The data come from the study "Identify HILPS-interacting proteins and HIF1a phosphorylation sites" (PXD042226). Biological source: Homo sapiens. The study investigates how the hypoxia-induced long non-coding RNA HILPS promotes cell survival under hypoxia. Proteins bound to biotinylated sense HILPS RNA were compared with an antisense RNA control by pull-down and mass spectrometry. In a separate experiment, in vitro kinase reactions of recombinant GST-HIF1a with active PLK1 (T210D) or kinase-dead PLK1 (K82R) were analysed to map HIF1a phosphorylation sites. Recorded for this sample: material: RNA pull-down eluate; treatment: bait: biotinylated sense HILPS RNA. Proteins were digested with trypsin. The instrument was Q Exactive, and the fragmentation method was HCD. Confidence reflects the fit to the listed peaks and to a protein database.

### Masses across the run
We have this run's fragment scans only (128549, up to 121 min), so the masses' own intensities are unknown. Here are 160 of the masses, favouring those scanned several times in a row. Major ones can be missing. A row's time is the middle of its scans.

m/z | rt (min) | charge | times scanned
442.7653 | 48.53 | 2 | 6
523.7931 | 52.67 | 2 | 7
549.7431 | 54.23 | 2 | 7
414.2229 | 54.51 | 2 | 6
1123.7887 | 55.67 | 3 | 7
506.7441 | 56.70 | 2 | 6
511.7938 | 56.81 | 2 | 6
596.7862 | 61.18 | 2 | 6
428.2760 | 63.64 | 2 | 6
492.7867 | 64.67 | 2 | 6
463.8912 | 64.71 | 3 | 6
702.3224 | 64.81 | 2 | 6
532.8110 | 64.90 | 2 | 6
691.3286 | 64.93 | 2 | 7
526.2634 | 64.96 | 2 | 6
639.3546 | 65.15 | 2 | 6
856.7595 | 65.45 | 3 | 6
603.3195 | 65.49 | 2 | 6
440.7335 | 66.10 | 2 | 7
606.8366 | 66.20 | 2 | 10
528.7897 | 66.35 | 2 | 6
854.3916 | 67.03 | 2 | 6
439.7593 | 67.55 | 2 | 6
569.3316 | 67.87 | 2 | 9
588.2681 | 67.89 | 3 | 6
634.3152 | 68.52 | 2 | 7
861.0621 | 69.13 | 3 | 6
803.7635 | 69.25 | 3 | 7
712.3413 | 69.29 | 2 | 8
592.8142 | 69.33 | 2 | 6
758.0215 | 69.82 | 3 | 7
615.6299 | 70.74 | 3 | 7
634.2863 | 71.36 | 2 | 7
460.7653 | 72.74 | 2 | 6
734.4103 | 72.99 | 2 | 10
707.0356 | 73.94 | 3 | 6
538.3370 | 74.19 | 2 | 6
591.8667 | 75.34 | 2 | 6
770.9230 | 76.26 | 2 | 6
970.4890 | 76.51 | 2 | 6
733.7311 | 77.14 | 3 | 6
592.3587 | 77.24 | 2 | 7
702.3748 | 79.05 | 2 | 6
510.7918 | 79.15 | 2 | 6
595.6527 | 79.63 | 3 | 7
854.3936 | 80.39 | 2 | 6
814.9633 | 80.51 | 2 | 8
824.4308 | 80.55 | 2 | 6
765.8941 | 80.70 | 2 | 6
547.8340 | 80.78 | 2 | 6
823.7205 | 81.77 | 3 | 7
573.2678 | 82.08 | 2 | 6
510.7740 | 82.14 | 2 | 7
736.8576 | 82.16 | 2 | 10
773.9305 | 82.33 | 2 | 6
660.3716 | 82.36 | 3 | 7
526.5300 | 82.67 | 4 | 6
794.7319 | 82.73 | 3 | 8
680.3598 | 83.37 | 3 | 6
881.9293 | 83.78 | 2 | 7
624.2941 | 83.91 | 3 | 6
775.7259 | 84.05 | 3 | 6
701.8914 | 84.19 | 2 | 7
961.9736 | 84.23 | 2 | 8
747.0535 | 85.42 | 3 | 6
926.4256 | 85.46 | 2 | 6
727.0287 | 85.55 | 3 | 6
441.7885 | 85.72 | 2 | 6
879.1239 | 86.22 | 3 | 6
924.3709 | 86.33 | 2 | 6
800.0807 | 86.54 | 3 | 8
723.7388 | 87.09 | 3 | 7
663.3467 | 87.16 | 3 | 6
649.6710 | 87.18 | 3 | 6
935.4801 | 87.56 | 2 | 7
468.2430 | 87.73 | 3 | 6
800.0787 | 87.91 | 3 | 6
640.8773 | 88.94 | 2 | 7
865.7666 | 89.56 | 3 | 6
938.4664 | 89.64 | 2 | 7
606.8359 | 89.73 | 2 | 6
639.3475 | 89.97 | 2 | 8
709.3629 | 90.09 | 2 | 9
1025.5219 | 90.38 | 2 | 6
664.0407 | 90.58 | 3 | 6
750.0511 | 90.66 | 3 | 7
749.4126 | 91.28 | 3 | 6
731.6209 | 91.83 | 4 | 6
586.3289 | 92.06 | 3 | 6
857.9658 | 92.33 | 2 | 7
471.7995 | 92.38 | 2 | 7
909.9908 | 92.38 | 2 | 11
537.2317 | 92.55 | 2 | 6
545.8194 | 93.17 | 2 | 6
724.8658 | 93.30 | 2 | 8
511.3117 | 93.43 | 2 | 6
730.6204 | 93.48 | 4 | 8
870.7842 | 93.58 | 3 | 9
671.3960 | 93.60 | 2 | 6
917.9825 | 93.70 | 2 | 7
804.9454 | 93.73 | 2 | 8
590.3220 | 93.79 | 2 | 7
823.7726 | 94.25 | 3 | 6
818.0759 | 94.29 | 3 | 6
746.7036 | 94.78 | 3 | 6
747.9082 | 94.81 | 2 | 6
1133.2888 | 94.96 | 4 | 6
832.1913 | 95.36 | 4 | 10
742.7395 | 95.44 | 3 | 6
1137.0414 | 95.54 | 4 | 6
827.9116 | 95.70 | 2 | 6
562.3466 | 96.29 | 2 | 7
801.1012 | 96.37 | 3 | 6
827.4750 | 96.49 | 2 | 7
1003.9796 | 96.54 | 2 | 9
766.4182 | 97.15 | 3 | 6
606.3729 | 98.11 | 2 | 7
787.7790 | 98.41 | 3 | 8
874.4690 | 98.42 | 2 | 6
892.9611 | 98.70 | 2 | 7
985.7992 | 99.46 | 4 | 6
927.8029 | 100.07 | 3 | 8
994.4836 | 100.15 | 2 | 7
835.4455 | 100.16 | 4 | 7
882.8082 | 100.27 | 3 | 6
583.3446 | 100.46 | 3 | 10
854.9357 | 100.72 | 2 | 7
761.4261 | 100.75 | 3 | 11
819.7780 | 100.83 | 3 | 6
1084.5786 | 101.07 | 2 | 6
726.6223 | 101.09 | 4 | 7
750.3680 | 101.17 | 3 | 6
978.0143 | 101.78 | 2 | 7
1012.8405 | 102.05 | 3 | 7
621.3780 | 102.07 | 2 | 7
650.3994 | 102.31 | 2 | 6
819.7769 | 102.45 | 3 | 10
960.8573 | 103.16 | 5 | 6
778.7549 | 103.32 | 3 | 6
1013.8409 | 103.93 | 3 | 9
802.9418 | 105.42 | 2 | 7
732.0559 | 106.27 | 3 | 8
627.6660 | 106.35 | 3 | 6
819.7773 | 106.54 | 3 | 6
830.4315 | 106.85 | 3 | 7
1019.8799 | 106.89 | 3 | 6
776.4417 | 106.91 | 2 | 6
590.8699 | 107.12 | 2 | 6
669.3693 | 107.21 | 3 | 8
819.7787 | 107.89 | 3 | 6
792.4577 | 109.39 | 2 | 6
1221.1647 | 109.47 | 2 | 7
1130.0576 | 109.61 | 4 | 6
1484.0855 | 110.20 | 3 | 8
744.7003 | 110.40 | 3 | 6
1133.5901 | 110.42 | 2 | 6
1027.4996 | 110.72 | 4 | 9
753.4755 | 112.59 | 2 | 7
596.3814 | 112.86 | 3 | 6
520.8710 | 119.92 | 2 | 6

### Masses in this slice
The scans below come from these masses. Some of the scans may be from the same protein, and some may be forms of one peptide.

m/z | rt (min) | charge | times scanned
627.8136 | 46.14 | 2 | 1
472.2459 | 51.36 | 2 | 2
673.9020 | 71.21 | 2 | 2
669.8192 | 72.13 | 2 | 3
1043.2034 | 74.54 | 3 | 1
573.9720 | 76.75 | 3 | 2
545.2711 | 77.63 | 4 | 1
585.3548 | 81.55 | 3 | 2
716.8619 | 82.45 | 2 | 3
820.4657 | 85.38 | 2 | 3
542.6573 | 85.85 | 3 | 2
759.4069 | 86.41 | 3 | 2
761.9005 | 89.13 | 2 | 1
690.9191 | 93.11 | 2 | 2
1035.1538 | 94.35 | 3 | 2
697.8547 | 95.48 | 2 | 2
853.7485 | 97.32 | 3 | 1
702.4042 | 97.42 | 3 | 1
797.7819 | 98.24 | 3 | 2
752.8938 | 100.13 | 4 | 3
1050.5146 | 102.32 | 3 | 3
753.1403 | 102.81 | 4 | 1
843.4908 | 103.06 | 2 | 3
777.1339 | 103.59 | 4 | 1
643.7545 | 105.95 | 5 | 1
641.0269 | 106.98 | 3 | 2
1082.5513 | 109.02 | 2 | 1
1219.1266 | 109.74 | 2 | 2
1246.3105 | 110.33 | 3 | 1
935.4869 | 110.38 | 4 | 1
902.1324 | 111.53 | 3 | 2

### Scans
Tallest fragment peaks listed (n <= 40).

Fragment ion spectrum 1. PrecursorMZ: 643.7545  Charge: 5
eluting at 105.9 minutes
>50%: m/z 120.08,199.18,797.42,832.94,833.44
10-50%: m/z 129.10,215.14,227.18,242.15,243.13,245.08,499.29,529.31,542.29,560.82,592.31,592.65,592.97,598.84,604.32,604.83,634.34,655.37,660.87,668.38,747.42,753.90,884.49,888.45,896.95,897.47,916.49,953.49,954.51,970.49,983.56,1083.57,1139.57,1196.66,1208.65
Match: LLLEDQVKQEILQASGELSHVHIQSMLR 99%
Protein: Acetyl-CoA carboxylase 2 (ACACB, O00763)
What each peak is:
mz,ion
833.44,y15^2 iso1
199.18,a2
797.42,y14^2
832.94,y15^2
753.90,y13^2
888.45,y16-NH3^2
884.49,y7
227.18,b2
896.95,y16^2
1196.66,b10
634.34,y5
953.49,y17^2
598.84,b10^2
215.14,int(LE-CO)
983.56,y8
747.42,y6
660.87,y11^2
604.32,y10^2
242.15,int(LQ)
243.13,int(LE)
560.82,y9^2
655.37,b11^2
245.08,int(ED)

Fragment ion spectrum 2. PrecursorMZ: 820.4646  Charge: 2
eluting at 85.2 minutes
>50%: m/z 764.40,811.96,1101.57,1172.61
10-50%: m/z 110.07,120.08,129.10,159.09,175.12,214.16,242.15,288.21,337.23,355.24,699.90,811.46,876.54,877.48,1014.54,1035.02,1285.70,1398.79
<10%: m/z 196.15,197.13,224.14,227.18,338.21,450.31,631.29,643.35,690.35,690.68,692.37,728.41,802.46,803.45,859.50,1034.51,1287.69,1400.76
Match: QILIASHLPSYELR 99%
Protein: Acetyl-CoA carboxylase 2 (ACACB, O00763)
What each peak is:
mz,ion
764.40,y6
1172.61,y10
1101.57,y9
811.96,prec-NH3^2
242.15,b2
1014.54,y8
214.16,a2
877.48,y7
1285.70,y11
355.24,b3
1398.79,y12
811.46,prec-H2O^2
288.21,y2
110.07,immonium H
175.12,y1
337.23,b3-H2O
699.90,y12^2
876.54,b8
643.35,y11^2
450.31,b4-H2O
859.50,b8-NH3
224.14,b2-H2O
338.21,b3-NH3
227.18,int(IL)

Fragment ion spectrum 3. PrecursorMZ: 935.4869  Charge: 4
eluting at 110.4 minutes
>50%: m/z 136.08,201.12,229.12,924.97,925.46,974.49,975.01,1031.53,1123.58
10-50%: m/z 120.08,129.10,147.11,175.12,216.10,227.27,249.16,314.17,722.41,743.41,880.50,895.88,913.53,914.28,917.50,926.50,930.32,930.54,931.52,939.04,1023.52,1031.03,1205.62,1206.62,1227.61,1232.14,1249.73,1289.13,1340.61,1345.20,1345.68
Match: DILTYTELVLDSQGQLVEMNRLPGGNEVGMVAFK at M+2 50% / DILTYTELVLDSQ[+0.9840]GQLVEMNRLPGGNEVGMVAFK at M+1 5%
Deamidation and a 13C precursor both add about 1 Da.
Protein: Acetyl-CoA carboxylase 2 (ACACB, O00763), if the peptide is right
What each peak is, assuming the first:
mz,ion
229.12,b2
974.49,y18^2
924.97,y17^2
201.12,a2
1123.58,y21^2
136.08,immonium Y
1031.53,y19^2 iso1
120.08,immonium F
1345.20,y25^2
1031.03,y19^2
1345.68,b12-H2O
1206.62,y12 iso1
129.10,y1-H2O
147.11,y1
1205.62,y12

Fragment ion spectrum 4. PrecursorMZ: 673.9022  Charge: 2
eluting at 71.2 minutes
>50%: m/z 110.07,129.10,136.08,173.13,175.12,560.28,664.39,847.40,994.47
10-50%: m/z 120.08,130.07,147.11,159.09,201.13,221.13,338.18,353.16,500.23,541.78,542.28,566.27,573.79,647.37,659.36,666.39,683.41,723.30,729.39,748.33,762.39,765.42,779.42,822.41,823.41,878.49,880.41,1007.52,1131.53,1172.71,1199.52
Match: KNILVDYGLRR 90%
Protein: Acetyl-CoA carboxylase 2 (ACACB, O00763)
What each peak is:
mz,ion
136.08,immonium Y
175.12,y1
664.39,y5
683.41,b6
666.39,b6-NH3
878.49,y7
762.39,y6-NH3
779.42,y6

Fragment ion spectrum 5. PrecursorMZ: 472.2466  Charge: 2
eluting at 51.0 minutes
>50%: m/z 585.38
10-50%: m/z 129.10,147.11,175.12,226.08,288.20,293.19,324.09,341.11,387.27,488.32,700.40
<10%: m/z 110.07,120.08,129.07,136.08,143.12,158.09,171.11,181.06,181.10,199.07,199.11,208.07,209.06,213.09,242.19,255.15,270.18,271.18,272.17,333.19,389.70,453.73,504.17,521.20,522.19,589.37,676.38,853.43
Match: ENDPTVLR 99%
Protein: Acetyl-CoA carboxylase 2 (ACACB, O00763)
What each peak is:
mz,ion
585.38,y5
488.32,y4
226.08,b2-H2O
288.20,y2
175.12,y1
293.19,y5^2
700.40,y6
387.27,y3
341.11,b3-H2O
271.18,y2-NH3
158.09,y1-NH3
199.11,int(PT)
213.09,int(DP)
171.11,int(PT-CO)
181.10,int(PT-H2O)

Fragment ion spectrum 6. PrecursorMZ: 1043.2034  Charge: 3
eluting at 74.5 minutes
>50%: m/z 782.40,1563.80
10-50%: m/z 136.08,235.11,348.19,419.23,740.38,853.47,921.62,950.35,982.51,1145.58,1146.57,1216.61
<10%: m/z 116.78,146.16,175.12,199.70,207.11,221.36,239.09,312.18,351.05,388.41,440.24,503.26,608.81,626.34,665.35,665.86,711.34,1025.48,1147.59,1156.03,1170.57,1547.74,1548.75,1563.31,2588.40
Match: VVC[+57.0215]MASLEVYVRRGYIAYELN[+0.9840]SLQHR 35% / VVC[+57.0215]MASLEVYVRRGYIAYELNSLQHR at M+1 20%
Deamidation and a 13C precursor both add about 1 Da.
Protein: Acetyl-CoA carboxylase 2 (ACACB, O00763), if the peptide is right
What each peak is, assuming the first:
mz,ion
1563.80,b13
782.40,b13^2
348.19,int(YIA)
136.08,immonium Y
440.24,y3
175.12,y1
1548.75,y13-NH3 iso1
1547.74,y13-NH3
312.18,y2

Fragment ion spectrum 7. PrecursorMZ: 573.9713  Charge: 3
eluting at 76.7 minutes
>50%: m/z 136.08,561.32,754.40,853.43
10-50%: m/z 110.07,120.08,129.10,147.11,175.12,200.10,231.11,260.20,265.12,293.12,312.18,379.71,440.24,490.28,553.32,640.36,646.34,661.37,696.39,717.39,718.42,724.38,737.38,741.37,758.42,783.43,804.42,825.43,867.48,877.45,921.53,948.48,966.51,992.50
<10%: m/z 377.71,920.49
Match: RGYIAYELNSLQHR 99%
Protein: Acetyl-CoA carboxylase 2 (ACACB, O00763)
What each peak is:
mz,ion
136.08,immonium Y
853.43,b7
754.40,y6
561.32,b5
640.36,y5
724.38,b6
175.12,y1
867.48,y7
110.07,immonium H
825.43,a7
293.12,int(YE)
966.51,b8
312.18,y2
553.32,y4
440.24,y3
737.38,y6-NH3
696.39,a6
265.12,int(YE-CO)
490.28,b4
377.71,y6^2

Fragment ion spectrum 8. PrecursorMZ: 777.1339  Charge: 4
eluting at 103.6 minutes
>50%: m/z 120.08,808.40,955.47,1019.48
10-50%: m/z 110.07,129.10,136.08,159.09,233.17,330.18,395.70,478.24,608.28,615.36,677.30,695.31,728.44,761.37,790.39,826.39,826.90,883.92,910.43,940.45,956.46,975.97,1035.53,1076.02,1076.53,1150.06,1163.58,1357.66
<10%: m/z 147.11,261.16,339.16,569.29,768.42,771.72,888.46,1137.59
Match: HNQVESIFLSAIDMYGHQFC[+57.0215]PENLKK 99%
Protein: Acetyl-CoA carboxylase 2 (ACACB, O00763)
What each peak is:
mz,ion
120.08,immonium F
1019.48,y17^2
808.40,b7
955.47,b8
695.31,b6
940.45,y15^2
129.10,y1-H2O
677.30,b6-H2O
790.39,b7-H2O
1076.53,y18^2 iso1
883.92,y14^2
728.44,y6
975.97,y16^2
110.07,immonium H
136.08,immonium Y
826.90,y13^2 iso1
608.28,b5
826.39,y13^2
1076.02,y18^2
233.17,int(IF-CO)
395.70,b7-H2O^2
478.24,b8^2
1035.53,y8
1163.58,y9
1357.66,y11
1137.59,b10-H2O
569.29,b10-H2O^2
339.16,b6-H2O^2
888.46,y7
147.11,y1
261.16,int(IF)

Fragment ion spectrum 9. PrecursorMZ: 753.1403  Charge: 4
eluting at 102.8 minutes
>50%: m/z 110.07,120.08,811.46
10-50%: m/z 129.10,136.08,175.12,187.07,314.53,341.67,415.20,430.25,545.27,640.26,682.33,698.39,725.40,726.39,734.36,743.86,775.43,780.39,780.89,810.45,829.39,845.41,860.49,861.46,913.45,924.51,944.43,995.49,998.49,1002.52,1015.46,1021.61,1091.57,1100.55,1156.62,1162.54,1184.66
Match: AREDLLLPIYHQVAVQ[+0.9840]FADFHDTPGR 45% / AREDLLLPIYHQ[+0.9840]VAVQFADFHDTPGR 30% / AREDLLLPIYHQVAVQFADFHDTPGR at M+1 5%
Protein: Acetyl-CoA carboxylase 2 (ACACB, O00763), if the peptide is right
What each peak is, assuming the first:
mz,ion
811.46,b7
120.08,immonium F
110.07,immonium H
698.39,b6
1184.66,b10
545.27,y5
136.08,immonium Y
725.40,b12^2
430.25,y4
913.45,y16^2
341.67,y6^2
682.33,y6
1021.61,b9
924.51,b16^2
829.39,y7
810.45,b14^2
175.12,y1
780.89,y14^2
1015.46,y9
415.20,y7^2
1162.54,y10
187.07,int(AD)
944.43,y8

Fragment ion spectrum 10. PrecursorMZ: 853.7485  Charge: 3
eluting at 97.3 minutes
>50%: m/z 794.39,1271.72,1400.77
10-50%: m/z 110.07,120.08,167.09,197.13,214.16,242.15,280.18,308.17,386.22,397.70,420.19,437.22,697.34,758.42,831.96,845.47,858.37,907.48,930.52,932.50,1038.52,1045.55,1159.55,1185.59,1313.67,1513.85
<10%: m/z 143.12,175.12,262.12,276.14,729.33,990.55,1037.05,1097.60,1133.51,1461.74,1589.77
Match: QLPDGTC[+57.0215]VVEFQFMLPSSHPNR 90%
Protein: Acetyl-CoA carboxylase 2 (ACACB, O00763)
What each peak is:
mz,ion
794.39,y7
120.08,immonium F
214.16,a2
907.48,y8
1038.52,y9
1159.55,y20^2
397.70,y7^2
1185.59,y10
386.22,y3
242.15,b2
110.07,immonium H
1313.67,y11
697.34,y6
175.12,y1
276.14,int(FQ)
1589.77,y13

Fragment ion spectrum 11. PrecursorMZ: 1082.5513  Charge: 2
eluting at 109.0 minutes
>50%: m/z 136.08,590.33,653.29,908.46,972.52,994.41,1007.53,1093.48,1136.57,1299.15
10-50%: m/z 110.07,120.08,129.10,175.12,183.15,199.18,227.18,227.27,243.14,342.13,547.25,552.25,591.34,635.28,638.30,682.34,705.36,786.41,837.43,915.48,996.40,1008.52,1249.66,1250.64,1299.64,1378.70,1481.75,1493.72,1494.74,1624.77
Match: LLLEAMDELEVAFNNTSVR 99%
Protein: Acetyl-CoA carboxylase 2 (ACACB, O00763)
What each peak is:
mz,ion
908.46,y8
1136.57,y10
1007.53,y9
1493.72,y13
120.08,immonium F
837.43,y7
1624.77,y14
227.18,b2
175.12,y1
1249.66,y11
1378.70,y12
199.18,a2
786.41,b7
Probably mixed in: HGEEVTPEDVLSAAMYPDVFAHFKDFTATFGPLDSLNTR [z=4] - b5 552.25, y5 590.33, b6 653.29, y6 705.36, y9 972.52, b9 994.41, b10 1093.48

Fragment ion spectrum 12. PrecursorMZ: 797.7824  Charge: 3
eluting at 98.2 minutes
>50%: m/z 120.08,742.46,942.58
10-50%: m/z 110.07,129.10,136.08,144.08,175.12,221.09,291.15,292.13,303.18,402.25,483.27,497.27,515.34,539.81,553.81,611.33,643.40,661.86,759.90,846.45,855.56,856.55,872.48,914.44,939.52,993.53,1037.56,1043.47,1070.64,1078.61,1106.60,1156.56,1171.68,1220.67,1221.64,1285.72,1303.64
Match: KADREVFFINTQSIVQLVQR 99%
Protein: Acetyl-CoA carboxylase 2 (ACACB, O00763)
What each peak is:
mz,ion
942.58,y8
742.46,y6
120.08,immonium F
643.40,y5
993.53,b8
855.56,y7
1106.60,b9
1070.64,y9
497.27,b8^2
175.12,y1
553.81,b9^2
515.34,y4
1171.68,y10
1285.72,y11
846.45,b7
402.25,y3
1220.67,b10
759.90,b13-H2O^2
303.18,y2
1078.61,a9
Probably mixed in: GYAFIEFASFEDAK [z=2] - b2 221.09, b3 292.13, y8 914.44, y9 1043.47, y10 1156.56

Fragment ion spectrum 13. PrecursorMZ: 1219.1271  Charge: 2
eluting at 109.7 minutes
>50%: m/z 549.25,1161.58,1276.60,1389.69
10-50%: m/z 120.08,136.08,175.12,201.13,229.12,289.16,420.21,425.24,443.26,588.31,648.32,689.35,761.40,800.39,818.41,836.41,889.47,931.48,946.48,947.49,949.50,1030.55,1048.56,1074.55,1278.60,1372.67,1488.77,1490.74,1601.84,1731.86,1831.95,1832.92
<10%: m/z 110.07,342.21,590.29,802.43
Match: DILTYTELVLDSQGQLVEMNR 99%
Protein: Acetyl-CoA carboxylase 2 (ACACB, O00763)
What each peak is:
mz,ion
1389.69,y12
1276.60,y11
549.25,y4
1161.58,y10
1488.77,y13
946.48,y8
1601.84,y14
761.40,y6
425.24,b4-H2O
229.12,b2
818.41,b7-H2O
949.50,b8
1074.55,y9
836.41,b7
420.21,y3
648.32,y5
1048.56,b9
1831.95,y16
289.16,y2
1372.67,y12-NH3
931.48,b8-H2O
201.13,a2
889.47,y7
136.08,immonium Y
689.35,b6-H2O
588.31,b5-H2O
175.12,y1
443.26,b4
1030.55,b9-H2O
342.21,b3

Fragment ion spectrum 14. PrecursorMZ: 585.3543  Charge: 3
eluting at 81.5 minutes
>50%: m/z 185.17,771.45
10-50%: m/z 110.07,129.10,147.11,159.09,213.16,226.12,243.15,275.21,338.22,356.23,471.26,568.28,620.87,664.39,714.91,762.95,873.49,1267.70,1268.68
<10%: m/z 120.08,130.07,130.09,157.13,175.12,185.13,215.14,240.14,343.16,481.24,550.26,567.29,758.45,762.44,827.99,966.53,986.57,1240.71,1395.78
Match: VILTSPLIRDELEKK 99%
Protein: Spermatid perinuclear RNA-binding protein (STRBP, Q96SI9)
What each peak is:
mz,ion
771.45,y13^2
185.17,a2
129.10,y1-H2O
714.91,y12^2
213.16,b2
664.39,y11^2
275.21,y2
762.95,y13-NH3^2
620.87,y10^2
147.11,y1
762.44,y13-H2O^2
827.99,y14^2
130.09,y1-NH3
215.14,int(LT)

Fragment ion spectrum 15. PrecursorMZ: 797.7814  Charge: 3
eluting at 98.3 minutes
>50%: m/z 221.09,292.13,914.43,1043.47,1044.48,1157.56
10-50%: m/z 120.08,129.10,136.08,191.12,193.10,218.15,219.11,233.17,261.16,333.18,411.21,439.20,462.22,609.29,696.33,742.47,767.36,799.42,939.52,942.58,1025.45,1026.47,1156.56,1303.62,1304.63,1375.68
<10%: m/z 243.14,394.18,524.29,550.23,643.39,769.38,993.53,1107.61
Same precursor as scan 12 and at about the same time. Recurring here: that scan's b8, y5, y6 and y8.
Match: KADREVFFINTQSIVQLVQR 60%
Protein: Acetyl-CoA carboxylase 2 (ACACB, O00763), if the peptide is right
What each peak is:
mz,ion
120.08,immonium F
942.58,y8
742.47,y6
643.39,y5
993.53,b8
Probably mixed in: GYAFIEFASFEDAK [z=2] - y2 218.15, b2 221.09, b3 292.13, y3 333.18, b4 439.20, y4 462.22, y7 767.36, y8 914.43, y9 1043.47, y10 1156.56, y11 1303.62

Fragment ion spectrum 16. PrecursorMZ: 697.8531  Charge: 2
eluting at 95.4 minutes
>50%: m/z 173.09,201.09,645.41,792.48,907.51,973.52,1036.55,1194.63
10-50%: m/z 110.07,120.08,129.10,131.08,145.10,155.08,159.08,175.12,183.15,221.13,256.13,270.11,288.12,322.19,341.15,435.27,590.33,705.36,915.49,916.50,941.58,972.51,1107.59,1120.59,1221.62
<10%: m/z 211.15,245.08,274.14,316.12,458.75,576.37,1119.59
Match: AESAEDFPILFR 99%
Protein: Acetyl-CoA carboxylase 2 (ACACB, O00763)
What each peak is:
mz,ion
645.41,y5
792.48,y6
173.09,a2
907.51,y7
1194.63,y10
1036.55,y8
201.09,b2
1107.59,y9
270.11,b3-H2O
288.12,b3
120.08,immonium F
159.08,int(SA)
175.12,y1
131.08,int(SA-CO)
435.27,y3
183.15,int(PI-CO)
322.19,y2
341.15,b4-H2O
245.08,int(ED)
211.15,int(PI)
316.12,int(AED)

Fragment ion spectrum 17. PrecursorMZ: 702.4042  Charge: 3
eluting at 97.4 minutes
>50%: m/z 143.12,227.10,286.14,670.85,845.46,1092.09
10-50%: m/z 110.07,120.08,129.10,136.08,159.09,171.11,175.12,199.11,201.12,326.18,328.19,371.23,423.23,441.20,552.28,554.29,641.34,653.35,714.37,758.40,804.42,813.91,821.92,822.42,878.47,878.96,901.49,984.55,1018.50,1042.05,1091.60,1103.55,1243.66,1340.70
Match: QYKQPILIYIPPYAELR 60%
Protein: Acetyl-CoA carboxylase 2 (ACACB, O00763), if the peptide is right
What each peak is:
mz,ion
845.46,y7
423.23,y7^2
136.08,immonium Y
175.12,y1
326.18,y5^2

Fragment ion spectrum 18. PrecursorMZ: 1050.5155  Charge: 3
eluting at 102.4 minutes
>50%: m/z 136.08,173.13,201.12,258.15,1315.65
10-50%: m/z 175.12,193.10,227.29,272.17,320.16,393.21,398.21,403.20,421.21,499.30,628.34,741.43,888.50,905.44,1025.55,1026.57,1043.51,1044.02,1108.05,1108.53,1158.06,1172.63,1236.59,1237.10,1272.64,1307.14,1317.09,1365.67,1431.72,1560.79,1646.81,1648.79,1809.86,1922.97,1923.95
Match: TVGYVSAGTVEYLYSQDGSFHFLELNPR 99%
Protein: Acetyl-CoA carboxylase 2 (ACACB, O00763)
What each peak is:
mz,ion
173.13,a2
201.12,b2
258.15,b3
136.08,immonium Y
1315.65,y23^2
1646.81,y14
393.21,a4
888.50,y7
1237.10,y21^2 iso1
1809.86,y15
1025.55,y8
905.44,y15^2
1431.72,y12
499.30,y4
1043.51,y17^2
272.17,y2
421.21,b4
628.34,y5
403.20,b4-H2O
741.43,y6
1108.05,y18^2
1236.59,y21^2
320.16,int(VGY)
1307.14,y23-NH3^2
1172.63,y9
175.12,y1
1922.97,y16

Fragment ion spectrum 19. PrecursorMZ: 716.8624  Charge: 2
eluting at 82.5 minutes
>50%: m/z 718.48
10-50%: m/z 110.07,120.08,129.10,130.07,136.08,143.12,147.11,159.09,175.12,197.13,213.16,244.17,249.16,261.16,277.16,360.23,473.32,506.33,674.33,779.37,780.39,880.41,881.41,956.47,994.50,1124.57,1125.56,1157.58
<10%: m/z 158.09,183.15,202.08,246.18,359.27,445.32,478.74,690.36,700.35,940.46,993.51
Match: YLYLTPQDYTR 99%
Protein: Acetyl-CoA carboxylase 2 (ACACB, O00763)
What each peak is:
mz,ion
136.08,immonium Y
779.37,y6
249.16,a2
277.16,b2
175.12,y1
994.50,b8
993.51,y8
158.09,y1-NH3

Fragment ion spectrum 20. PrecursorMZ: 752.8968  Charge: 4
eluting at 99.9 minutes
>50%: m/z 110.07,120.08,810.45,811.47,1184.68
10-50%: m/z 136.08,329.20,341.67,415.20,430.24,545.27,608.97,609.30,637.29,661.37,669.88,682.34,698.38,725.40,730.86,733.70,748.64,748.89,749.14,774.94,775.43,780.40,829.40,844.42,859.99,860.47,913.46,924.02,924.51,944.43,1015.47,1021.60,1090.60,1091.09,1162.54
Match: AREDLLLPIYHQVAVQFADFHDTPGR 99%
Protein: Acetyl-CoA carboxylase 2 (ACACB, O00763)
What each peak is:
mz,ion
811.47,b7
110.07,immonium H
1184.68,b10
810.45,b14^2
120.08,immonium F
545.27,y5
1021.60,b9
698.38,b6
725.40,b12^2
430.24,y4
944.43,y8
136.08,immonium Y
415.20,y7^2
1015.47,y9
341.67,y6^2
682.34,y6
748.89,prec-NH3^4 iso1
924.02,b16^2
1090.60,b19^2
1162.54,y10
730.86,y13^2
609.30,y16^3 iso1
859.99,b15^2
749.14,prec-NH3^4 iso2
774.94,b13^2
661.37,b11^2
748.64,prec-NH3^4
844.42,y15^2
608.97,y16^3
329.20,y3
780.40,y14^2
637.29,y11-NH3^2
829.40,y7

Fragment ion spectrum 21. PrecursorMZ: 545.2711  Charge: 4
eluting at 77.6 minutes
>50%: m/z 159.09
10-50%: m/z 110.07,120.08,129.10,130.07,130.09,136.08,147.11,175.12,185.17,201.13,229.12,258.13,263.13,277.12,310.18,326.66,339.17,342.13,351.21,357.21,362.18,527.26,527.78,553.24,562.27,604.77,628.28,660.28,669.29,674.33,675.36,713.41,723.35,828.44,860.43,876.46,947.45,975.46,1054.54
Match: HMFHVAWVDPEDPHKGFK at M+1 90%
Protein: Acetyl-CoA carboxylase 2 (ACACB, O00763)
What each peak is:
mz,ion
159.09,immonium W
110.07,immonium H
129.10,y1-H2O
553.24,b4
713.41,y6
147.11,y1
527.78,y9^2
562.27,b9^2
357.21,y6^2
120.08,immonium F
1054.54,y9
723.35,b6
342.13,int(DPE)
326.66,b5^2
130.09,y1-NH3
277.12,b4^2
362.18,b6^2
351.21,y3
828.44,y7
258.13,int(AW)

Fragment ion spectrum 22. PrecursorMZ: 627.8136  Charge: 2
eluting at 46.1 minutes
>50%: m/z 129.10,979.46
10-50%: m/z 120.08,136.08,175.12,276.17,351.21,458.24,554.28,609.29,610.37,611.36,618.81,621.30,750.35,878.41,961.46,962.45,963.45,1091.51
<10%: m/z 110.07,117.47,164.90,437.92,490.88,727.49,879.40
Match: FKTQEYPEGR 99%
Protein: Acetyl-CoA carboxylase 2 (ACACB, O00763)
What each peak is:
mz,ion
979.46,y8
136.08,immonium Y
175.12,y1
276.17,b2
878.41,y7
458.24,y4
750.35,y6
621.30,y5
120.08,immonium F
618.81,prec-H2O^2
554.28,y9^2

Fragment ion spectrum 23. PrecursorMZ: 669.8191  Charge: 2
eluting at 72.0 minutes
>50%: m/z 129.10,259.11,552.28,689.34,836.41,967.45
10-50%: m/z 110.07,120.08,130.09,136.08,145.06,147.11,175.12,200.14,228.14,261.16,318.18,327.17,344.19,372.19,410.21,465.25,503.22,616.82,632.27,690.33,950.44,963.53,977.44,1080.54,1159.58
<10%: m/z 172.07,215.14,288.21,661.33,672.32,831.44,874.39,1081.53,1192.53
Match: SGNIMFHSFGNK 99%
Protein: Acetyl-CoA carboxylase 2 (ACACB, O00763)
What each peak is:
mz,ion
259.11,b3
967.45,y8
836.41,y7
129.10,y1-H2O
689.34,y6
552.28,y5
110.07,immonium H
147.11,y1
344.19,a4
145.06,b2
130.09,y1-NH3
1080.54,y9
372.19,b4
200.14,int(NI-CO)
465.25,y4
261.16,y2
950.44,y8-NH3
318.18,y3
120.08,immonium F
228.14,int(NI)
503.22,b5
672.32,y6-NH3
1192.53,b11
172.07,int(GN)
874.39,b8

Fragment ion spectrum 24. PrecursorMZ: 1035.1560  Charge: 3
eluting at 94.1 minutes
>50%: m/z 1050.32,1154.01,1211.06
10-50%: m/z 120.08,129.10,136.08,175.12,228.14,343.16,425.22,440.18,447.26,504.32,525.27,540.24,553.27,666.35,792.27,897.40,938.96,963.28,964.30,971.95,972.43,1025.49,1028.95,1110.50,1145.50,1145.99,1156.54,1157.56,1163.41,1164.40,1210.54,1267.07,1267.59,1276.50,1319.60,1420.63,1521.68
Match: LNDGGLLLSYNGNSYTTYMKEEVDSYR at M+1 99%
Protein: Acetyl-CoA carboxylase 2 (ACACB, O00763)
What each peak is:
mz,ion
1154.01,y19^2
1210.54,y20^2
425.22,y3
1267.07,y21^2
897.40,y7
1025.49,y8
1110.50,y18^2
1145.50,y19-NH3^2
343.16,b3
553.27,b6-NH3
1156.54,y9
136.08,immonium Y
1028.95,y17^2
228.14,b2
1521.68,y12
175.12,y1
666.35,b7-NH3
971.95,y16^2
1420.63,y11
1319.60,y10
440.18,b5-NH3
540.24,y4

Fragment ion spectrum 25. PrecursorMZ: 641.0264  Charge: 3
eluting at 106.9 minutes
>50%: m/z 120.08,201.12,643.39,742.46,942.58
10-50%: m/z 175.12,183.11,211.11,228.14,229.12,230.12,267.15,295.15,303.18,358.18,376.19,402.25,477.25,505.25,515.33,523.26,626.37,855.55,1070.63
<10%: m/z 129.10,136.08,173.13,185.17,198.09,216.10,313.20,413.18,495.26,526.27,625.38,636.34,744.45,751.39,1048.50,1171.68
Compared with scan 12, the neutral mass is about 470.27 Da lighter. Recurring here: scan 12's y3, y4, y5, y6, y7, y8, y9 and y10. Shifted by that mass: scan 12's b7 to 376.19 (b3 here), b8 to 523.26 (b4 here), b9 to 636.34 (b5 here).
Match: EVFFINTQSIVQLVQR 99%
Protein: Acetyl-CoA carboxylase 2 (ACACB, O00763)
What each peak is:
mz,ion
742.46,y6
120.08,immonium F
942.58,y8
643.39,y5
201.12,a2
515.33,y4
402.25,y3
229.12,b2
175.12,y1
855.55,y7
358.18,b3-H2O
228.14,int(IN)
303.18,y2
295.15,int(FF)
376.19,b3
626.37,y5-NH3
211.11,b2-H2O
1070.63,y9
505.25,b4-H2O
523.26,b4
267.15,int(FF-CO)
230.12,int(TQ)
216.10,int(NT)
636.34,b5
198.09,int(NT-H2O)
495.26,a4
1171.68,y10
1048.50,b9-H2O

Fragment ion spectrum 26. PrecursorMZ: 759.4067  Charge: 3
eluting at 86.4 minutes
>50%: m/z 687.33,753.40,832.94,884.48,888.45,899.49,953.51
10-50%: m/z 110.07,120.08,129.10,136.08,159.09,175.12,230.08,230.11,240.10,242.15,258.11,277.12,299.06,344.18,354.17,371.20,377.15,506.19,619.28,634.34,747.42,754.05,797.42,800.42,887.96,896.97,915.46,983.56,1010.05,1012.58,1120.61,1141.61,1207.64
Against scan 1, this peptide measures about 938.54 Da lighter. Shared peaks include that scan's y5, y6, y7, y8, y14^2, y15^2, y16^2 and y17^2.
Match: QEILQASGELSHVHIQSMLR 99%
Protein: Acetyl-CoA carboxylase 2 (ACACB, O00763)
What each peak is:
mz,ion
832.94,y15^2
884.48,y7
888.45,y16-NH3^2
753.40,prec-H2O^3
953.51,y17^2
258.11,b2
797.42,y14^2
896.97,y16^2
983.56,y8
371.20,b3
747.42,y6
1010.05,y18^2
887.96,y16-H2O^2
634.34,y5
175.12,y1
1207.64,y10
230.11,a2
110.07,immonium H
354.17,b3-NH3
242.15,int(LQ)
1120.61,y9
240.10,b2-H2O

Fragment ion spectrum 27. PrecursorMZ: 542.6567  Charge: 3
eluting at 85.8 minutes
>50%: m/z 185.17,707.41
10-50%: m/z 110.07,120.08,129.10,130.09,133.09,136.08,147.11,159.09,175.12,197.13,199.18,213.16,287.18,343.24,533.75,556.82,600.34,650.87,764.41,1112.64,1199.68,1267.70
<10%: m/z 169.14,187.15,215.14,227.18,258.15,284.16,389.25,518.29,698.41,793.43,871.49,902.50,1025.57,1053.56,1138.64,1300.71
Relative to scan 14, the neutral mass is about 128.09 Da lighter. The peaks in common include scan 14's b2 and y1. Shifted by that mass, divided by the ion's charge: scan 14's y10^2 to 556.82 (y9^2 here), y11^2 to 600.34 (y10^2 here), y12^2 to 650.87 (y11^2 here), y13^2 to 707.41 (y12^2 here).
Match: VILTSPLIRDELEK 99%
Protein: Spermatid perinuclear RNA-binding protein (STRBP, Q96SI9)
What each peak is:
mz,ion
185.17,a2
707.41,y12^2
650.87,y11^2
213.16,b2
556.82,y9^2
147.11,y1
600.34,y10^2
129.10,y1-H2O
1112.64,y9
197.13,int(LT-H2O)
199.18,int(IL-CO)
130.09,y1-NH3
1199.68,y10
258.15,y2-H2O
215.14,int(LT)
187.15,int(LT-CO)
902.50,y7
227.18,int(IL)
698.41,y12-H2O^2
1300.71,y11
518.29,y4
389.25,y3

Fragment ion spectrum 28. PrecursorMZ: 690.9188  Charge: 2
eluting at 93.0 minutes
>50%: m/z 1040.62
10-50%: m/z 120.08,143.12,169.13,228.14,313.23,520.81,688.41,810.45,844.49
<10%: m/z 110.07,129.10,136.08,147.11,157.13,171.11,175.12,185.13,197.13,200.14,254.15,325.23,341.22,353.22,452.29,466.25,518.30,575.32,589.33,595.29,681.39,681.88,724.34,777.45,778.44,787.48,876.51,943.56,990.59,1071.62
Match: LGGIPVGVIAVETR 99%
Protein: Acetyl-CoA carboxylase 2 (ACACB, O00763)
What each peak is:
mz,ion
1040.62,y10
844.49,y8
313.23,a4
228.14,b3
688.41,y6
520.81,y10^2
143.12,a2
169.13,int(PV-CO)
943.56,y9
175.12,y1
197.13,int(PV)
254.15,int(PVG)
171.11,b2
353.22,int(PVGV)
200.14,a3
787.48,y7
575.32,y5
341.22,b4
185.13,int(IA)
157.13,int(IA-CO)

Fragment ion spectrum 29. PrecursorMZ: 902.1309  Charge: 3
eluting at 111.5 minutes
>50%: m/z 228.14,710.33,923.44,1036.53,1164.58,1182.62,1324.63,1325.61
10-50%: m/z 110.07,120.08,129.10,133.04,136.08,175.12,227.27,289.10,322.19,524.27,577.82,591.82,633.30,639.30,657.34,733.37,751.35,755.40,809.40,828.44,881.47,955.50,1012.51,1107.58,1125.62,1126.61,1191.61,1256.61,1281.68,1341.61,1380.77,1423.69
Match: VQAEKPDIMLGVVC[+57.0215]GALNVADAMFR 99%
Protein: Acetyl-CoA carboxylase 2 (ACACB, O00763)
What each peak is:
mz,ion
1164.58,y11
1324.63,y12
923.44,y8
710.33,y6
1182.62,b11
1036.53,y9
228.14,b2
1423.69,y13
524.27,y4
120.08,immonium F
591.82,b11^2
1281.68,b12
809.40,y7
289.10,int(C[+57.0215]GA)
1256.61,b24-H2O^2
1012.51,b9
175.12,y1
1380.77,b13
1107.58,y10
751.35,b7-NH3
881.47,b8
322.19,y2
1125.62,b10
639.30,y5
133.04,immonium C(cam)

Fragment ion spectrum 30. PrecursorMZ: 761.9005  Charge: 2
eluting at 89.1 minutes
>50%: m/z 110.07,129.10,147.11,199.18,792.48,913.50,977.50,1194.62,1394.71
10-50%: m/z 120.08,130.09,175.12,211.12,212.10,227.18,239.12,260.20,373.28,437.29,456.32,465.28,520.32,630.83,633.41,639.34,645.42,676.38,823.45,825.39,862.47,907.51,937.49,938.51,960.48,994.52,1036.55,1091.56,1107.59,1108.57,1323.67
Against scan 16, this peptide measures about 128.09 Da heavier. Shared peaks include that scan's y1, y5, y6, y7, y8, y9 and y10.
Match: KAESAEDFPILFR 99%
Protein: Acetyl-CoA carboxylase 2 (ACACB, O00763)
What each peak is:
mz,ion
792.48,y6
1394.71,y12
1194.62,y10
1323.67,y11
1036.55,y8
645.42,y5
907.51,y7
120.08,immonium F
1107.59,y9
175.12,y1

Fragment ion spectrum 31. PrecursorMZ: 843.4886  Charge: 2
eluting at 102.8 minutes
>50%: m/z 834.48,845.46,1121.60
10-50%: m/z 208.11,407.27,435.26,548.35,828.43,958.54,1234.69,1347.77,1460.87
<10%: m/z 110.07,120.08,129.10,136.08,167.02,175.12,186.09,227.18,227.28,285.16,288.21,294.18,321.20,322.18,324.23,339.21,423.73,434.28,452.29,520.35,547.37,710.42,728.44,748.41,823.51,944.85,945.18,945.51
Match: QPILIYIPPYAELR 99%
Protein: Acetyl-CoA carboxylase 2 (ACACB, O00763)
What each peak is:
mz,ion
845.46,y7
1121.60,y9
834.48,prec-H2O^2
1234.69,y10
958.54,y8
435.26,b4-NH3
548.35,b5-NH3
208.11,b2-H2O
1347.77,y11
1460.87,y12
828.43,y7-NH3
434.28,b4-H2O
175.12,y1
288.21,y2
339.21,b3
322.18,b3-NH3
136.08,immonium Y
823.51,b7-H2O
547.37,b5-H2O
748.41,y6
321.20,b3-H2O
728.44,b6
710.42,b6-H2O
324.23,int(PIL)
227.18,int(IL)
452.29,b4

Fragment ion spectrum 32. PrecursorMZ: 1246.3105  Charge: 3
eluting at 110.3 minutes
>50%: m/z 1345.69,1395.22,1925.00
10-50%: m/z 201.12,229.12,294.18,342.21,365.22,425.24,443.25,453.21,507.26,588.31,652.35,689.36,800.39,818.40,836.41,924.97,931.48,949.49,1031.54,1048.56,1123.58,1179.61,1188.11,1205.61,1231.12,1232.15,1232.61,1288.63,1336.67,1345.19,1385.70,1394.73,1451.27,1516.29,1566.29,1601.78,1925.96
Against scan 13, the neutral mass is about 1299.67 Da heavier. Shared peaks include scan 13's b2, b3, b4, b7, b8 and b9.
Match: DILTYTELVLDSQGQLVEMNRLPGGNEVGMVAFK 90%
Protein: Acetyl-CoA carboxylase 2 (ACACB, O00763)
What each peak is:
mz,ion
1345.69,b12-H2O
1395.22,y26^2 iso1
1345.19,y25^2
1231.12,y23^2
1205.61,y12
1288.63,y24^2
201.12,a2
425.24,b4-H2O
229.12,b2
1394.73,y26^2
588.31,b5-H2O
818.40,b7-H2O
949.49,b8
1123.58,y21^2
443.25,b4
342.21,b3
836.41,b7
924.97,y17^2
365.22,y3
1566.29,y29^2
1048.56,b9
294.18,y2
931.48,b8-H2O
1451.27,y27^2
689.36,b6-H2O
1336.67,y25-NH3^2
652.35,y6
1385.70,y26-H2O^2

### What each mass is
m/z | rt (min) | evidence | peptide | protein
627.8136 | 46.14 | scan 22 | FKTQEYPEGR | ACACB
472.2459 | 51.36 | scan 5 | ENDPTVLR | ACACB
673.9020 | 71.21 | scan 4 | KNILVDYGLRR | ACACB
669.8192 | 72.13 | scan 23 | SGNIMFHSFGNK | ACACB
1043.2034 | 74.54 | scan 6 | VVC[+57.0215]MASLEVYVRRGYIAYELN[+0.9840]SLQHR (only a guess) | ACACB, if the peptide is right
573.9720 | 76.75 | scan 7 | RGYIAYELNSLQHR | ACACB
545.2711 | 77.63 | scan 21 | HMFHVAWVDPEDPHKGFK at M+1 | ACACB
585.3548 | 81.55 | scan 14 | VILTSPLIRDELEKK | STRBP
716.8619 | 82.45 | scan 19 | YLYLTPQDYTR | ACACB
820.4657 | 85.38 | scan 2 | QILIASHLPSYELR | ACACB
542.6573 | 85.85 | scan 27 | VILTSPLIRDELEK | STRBP
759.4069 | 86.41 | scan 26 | QEILQASGELSHVHIQSMLR | ACACB
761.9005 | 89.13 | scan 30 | KAESAEDFPILFR | ACACB
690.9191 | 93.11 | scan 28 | LGGIPVGVIAVETR | ACACB
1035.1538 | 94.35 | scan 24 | LNDGGLLLSYNGNSYTTYMKEEVDSYR at M+1 | ACACB
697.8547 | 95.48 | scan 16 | AESAEDFPILFR | ACACB
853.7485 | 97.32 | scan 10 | QLPDGTC[+57.0215]VVEFQFMLPSSHPNR | ACACB
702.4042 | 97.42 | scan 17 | QYKQPILIYIPPYAELR (uncertain) | ACACB, if the peptide is right
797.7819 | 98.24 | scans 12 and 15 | KADREVFFINTQSIVQLVQR | ACACB
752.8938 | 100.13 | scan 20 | AREDLLLPIYHQVAVQFADFHDTPGR | ACACB
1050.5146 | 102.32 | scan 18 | TVGYVSAGTVEYLYSQDGSFHFLELNPR | ACACB
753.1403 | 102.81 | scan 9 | AREDLLLPIYHQVAVQ[+0.9840]FADFHDTPGR (only a guess) | ACACB, if the peptide is right
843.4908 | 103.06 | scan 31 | QPILIYIPPYAELR | ACACB
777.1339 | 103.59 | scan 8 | HNQVESIFLSAIDMYGHQFC[+57.0215]PENLKK | ACACB
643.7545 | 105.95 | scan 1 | LLLEDQVKQEILQASGELSHVHIQSMLR | ACACB
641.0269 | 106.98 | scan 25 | EVFFINTQSIVQLVQR | ACACB
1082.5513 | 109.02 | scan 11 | LLLEAMDELEVAFNNTSVR | ACACB
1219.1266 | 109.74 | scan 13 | DILTYTELVLDSQGQLVEMNR | ACACB
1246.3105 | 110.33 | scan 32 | DILTYTELVLDSQGQLVEMNRLPGGNEVGMVAFK | ACACB
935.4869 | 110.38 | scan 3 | DILTYTELVLDSQGQLVEMNRLPGGNEVGMVAFK at M+2 (uncertain) | ACACB, if the peptide is right
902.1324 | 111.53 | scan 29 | VQAEKPDIMLGVVC[+57.0215]GALNVADAMFR | ACACB

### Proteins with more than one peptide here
- Scans 1, 2, 4, 5, 7, 8, 10, 11, 12, 13, 16, 18, 19, 20, 21, 22, 23, 24, 25, 26, 28, 29, 30, 31 and 32: 25 peptides of Acetyl-CoA carboxylase 2 (ACACB, O00763). These scans cover residues 466-478, 557-584, 764-788, 852-878, 891-898, 1098-1117, 1226-1265, 1299-1334, 1450-1460, 1568-1586, 1672-1683, 1741-1774, 1777-1786, 1843-1871, 2089-2102, 2187-2200, 2281-2306 and 2333-2360 of its 2458 residues. Scans 3, 6, 9, 15 and 17 may belong here too.
- Scans 14 and 27: 2 peptides of Spermatid perinuclear RNA-binding protein (STRBP, Q96SI9). These scans cover residues 162-176 of its 672 residues.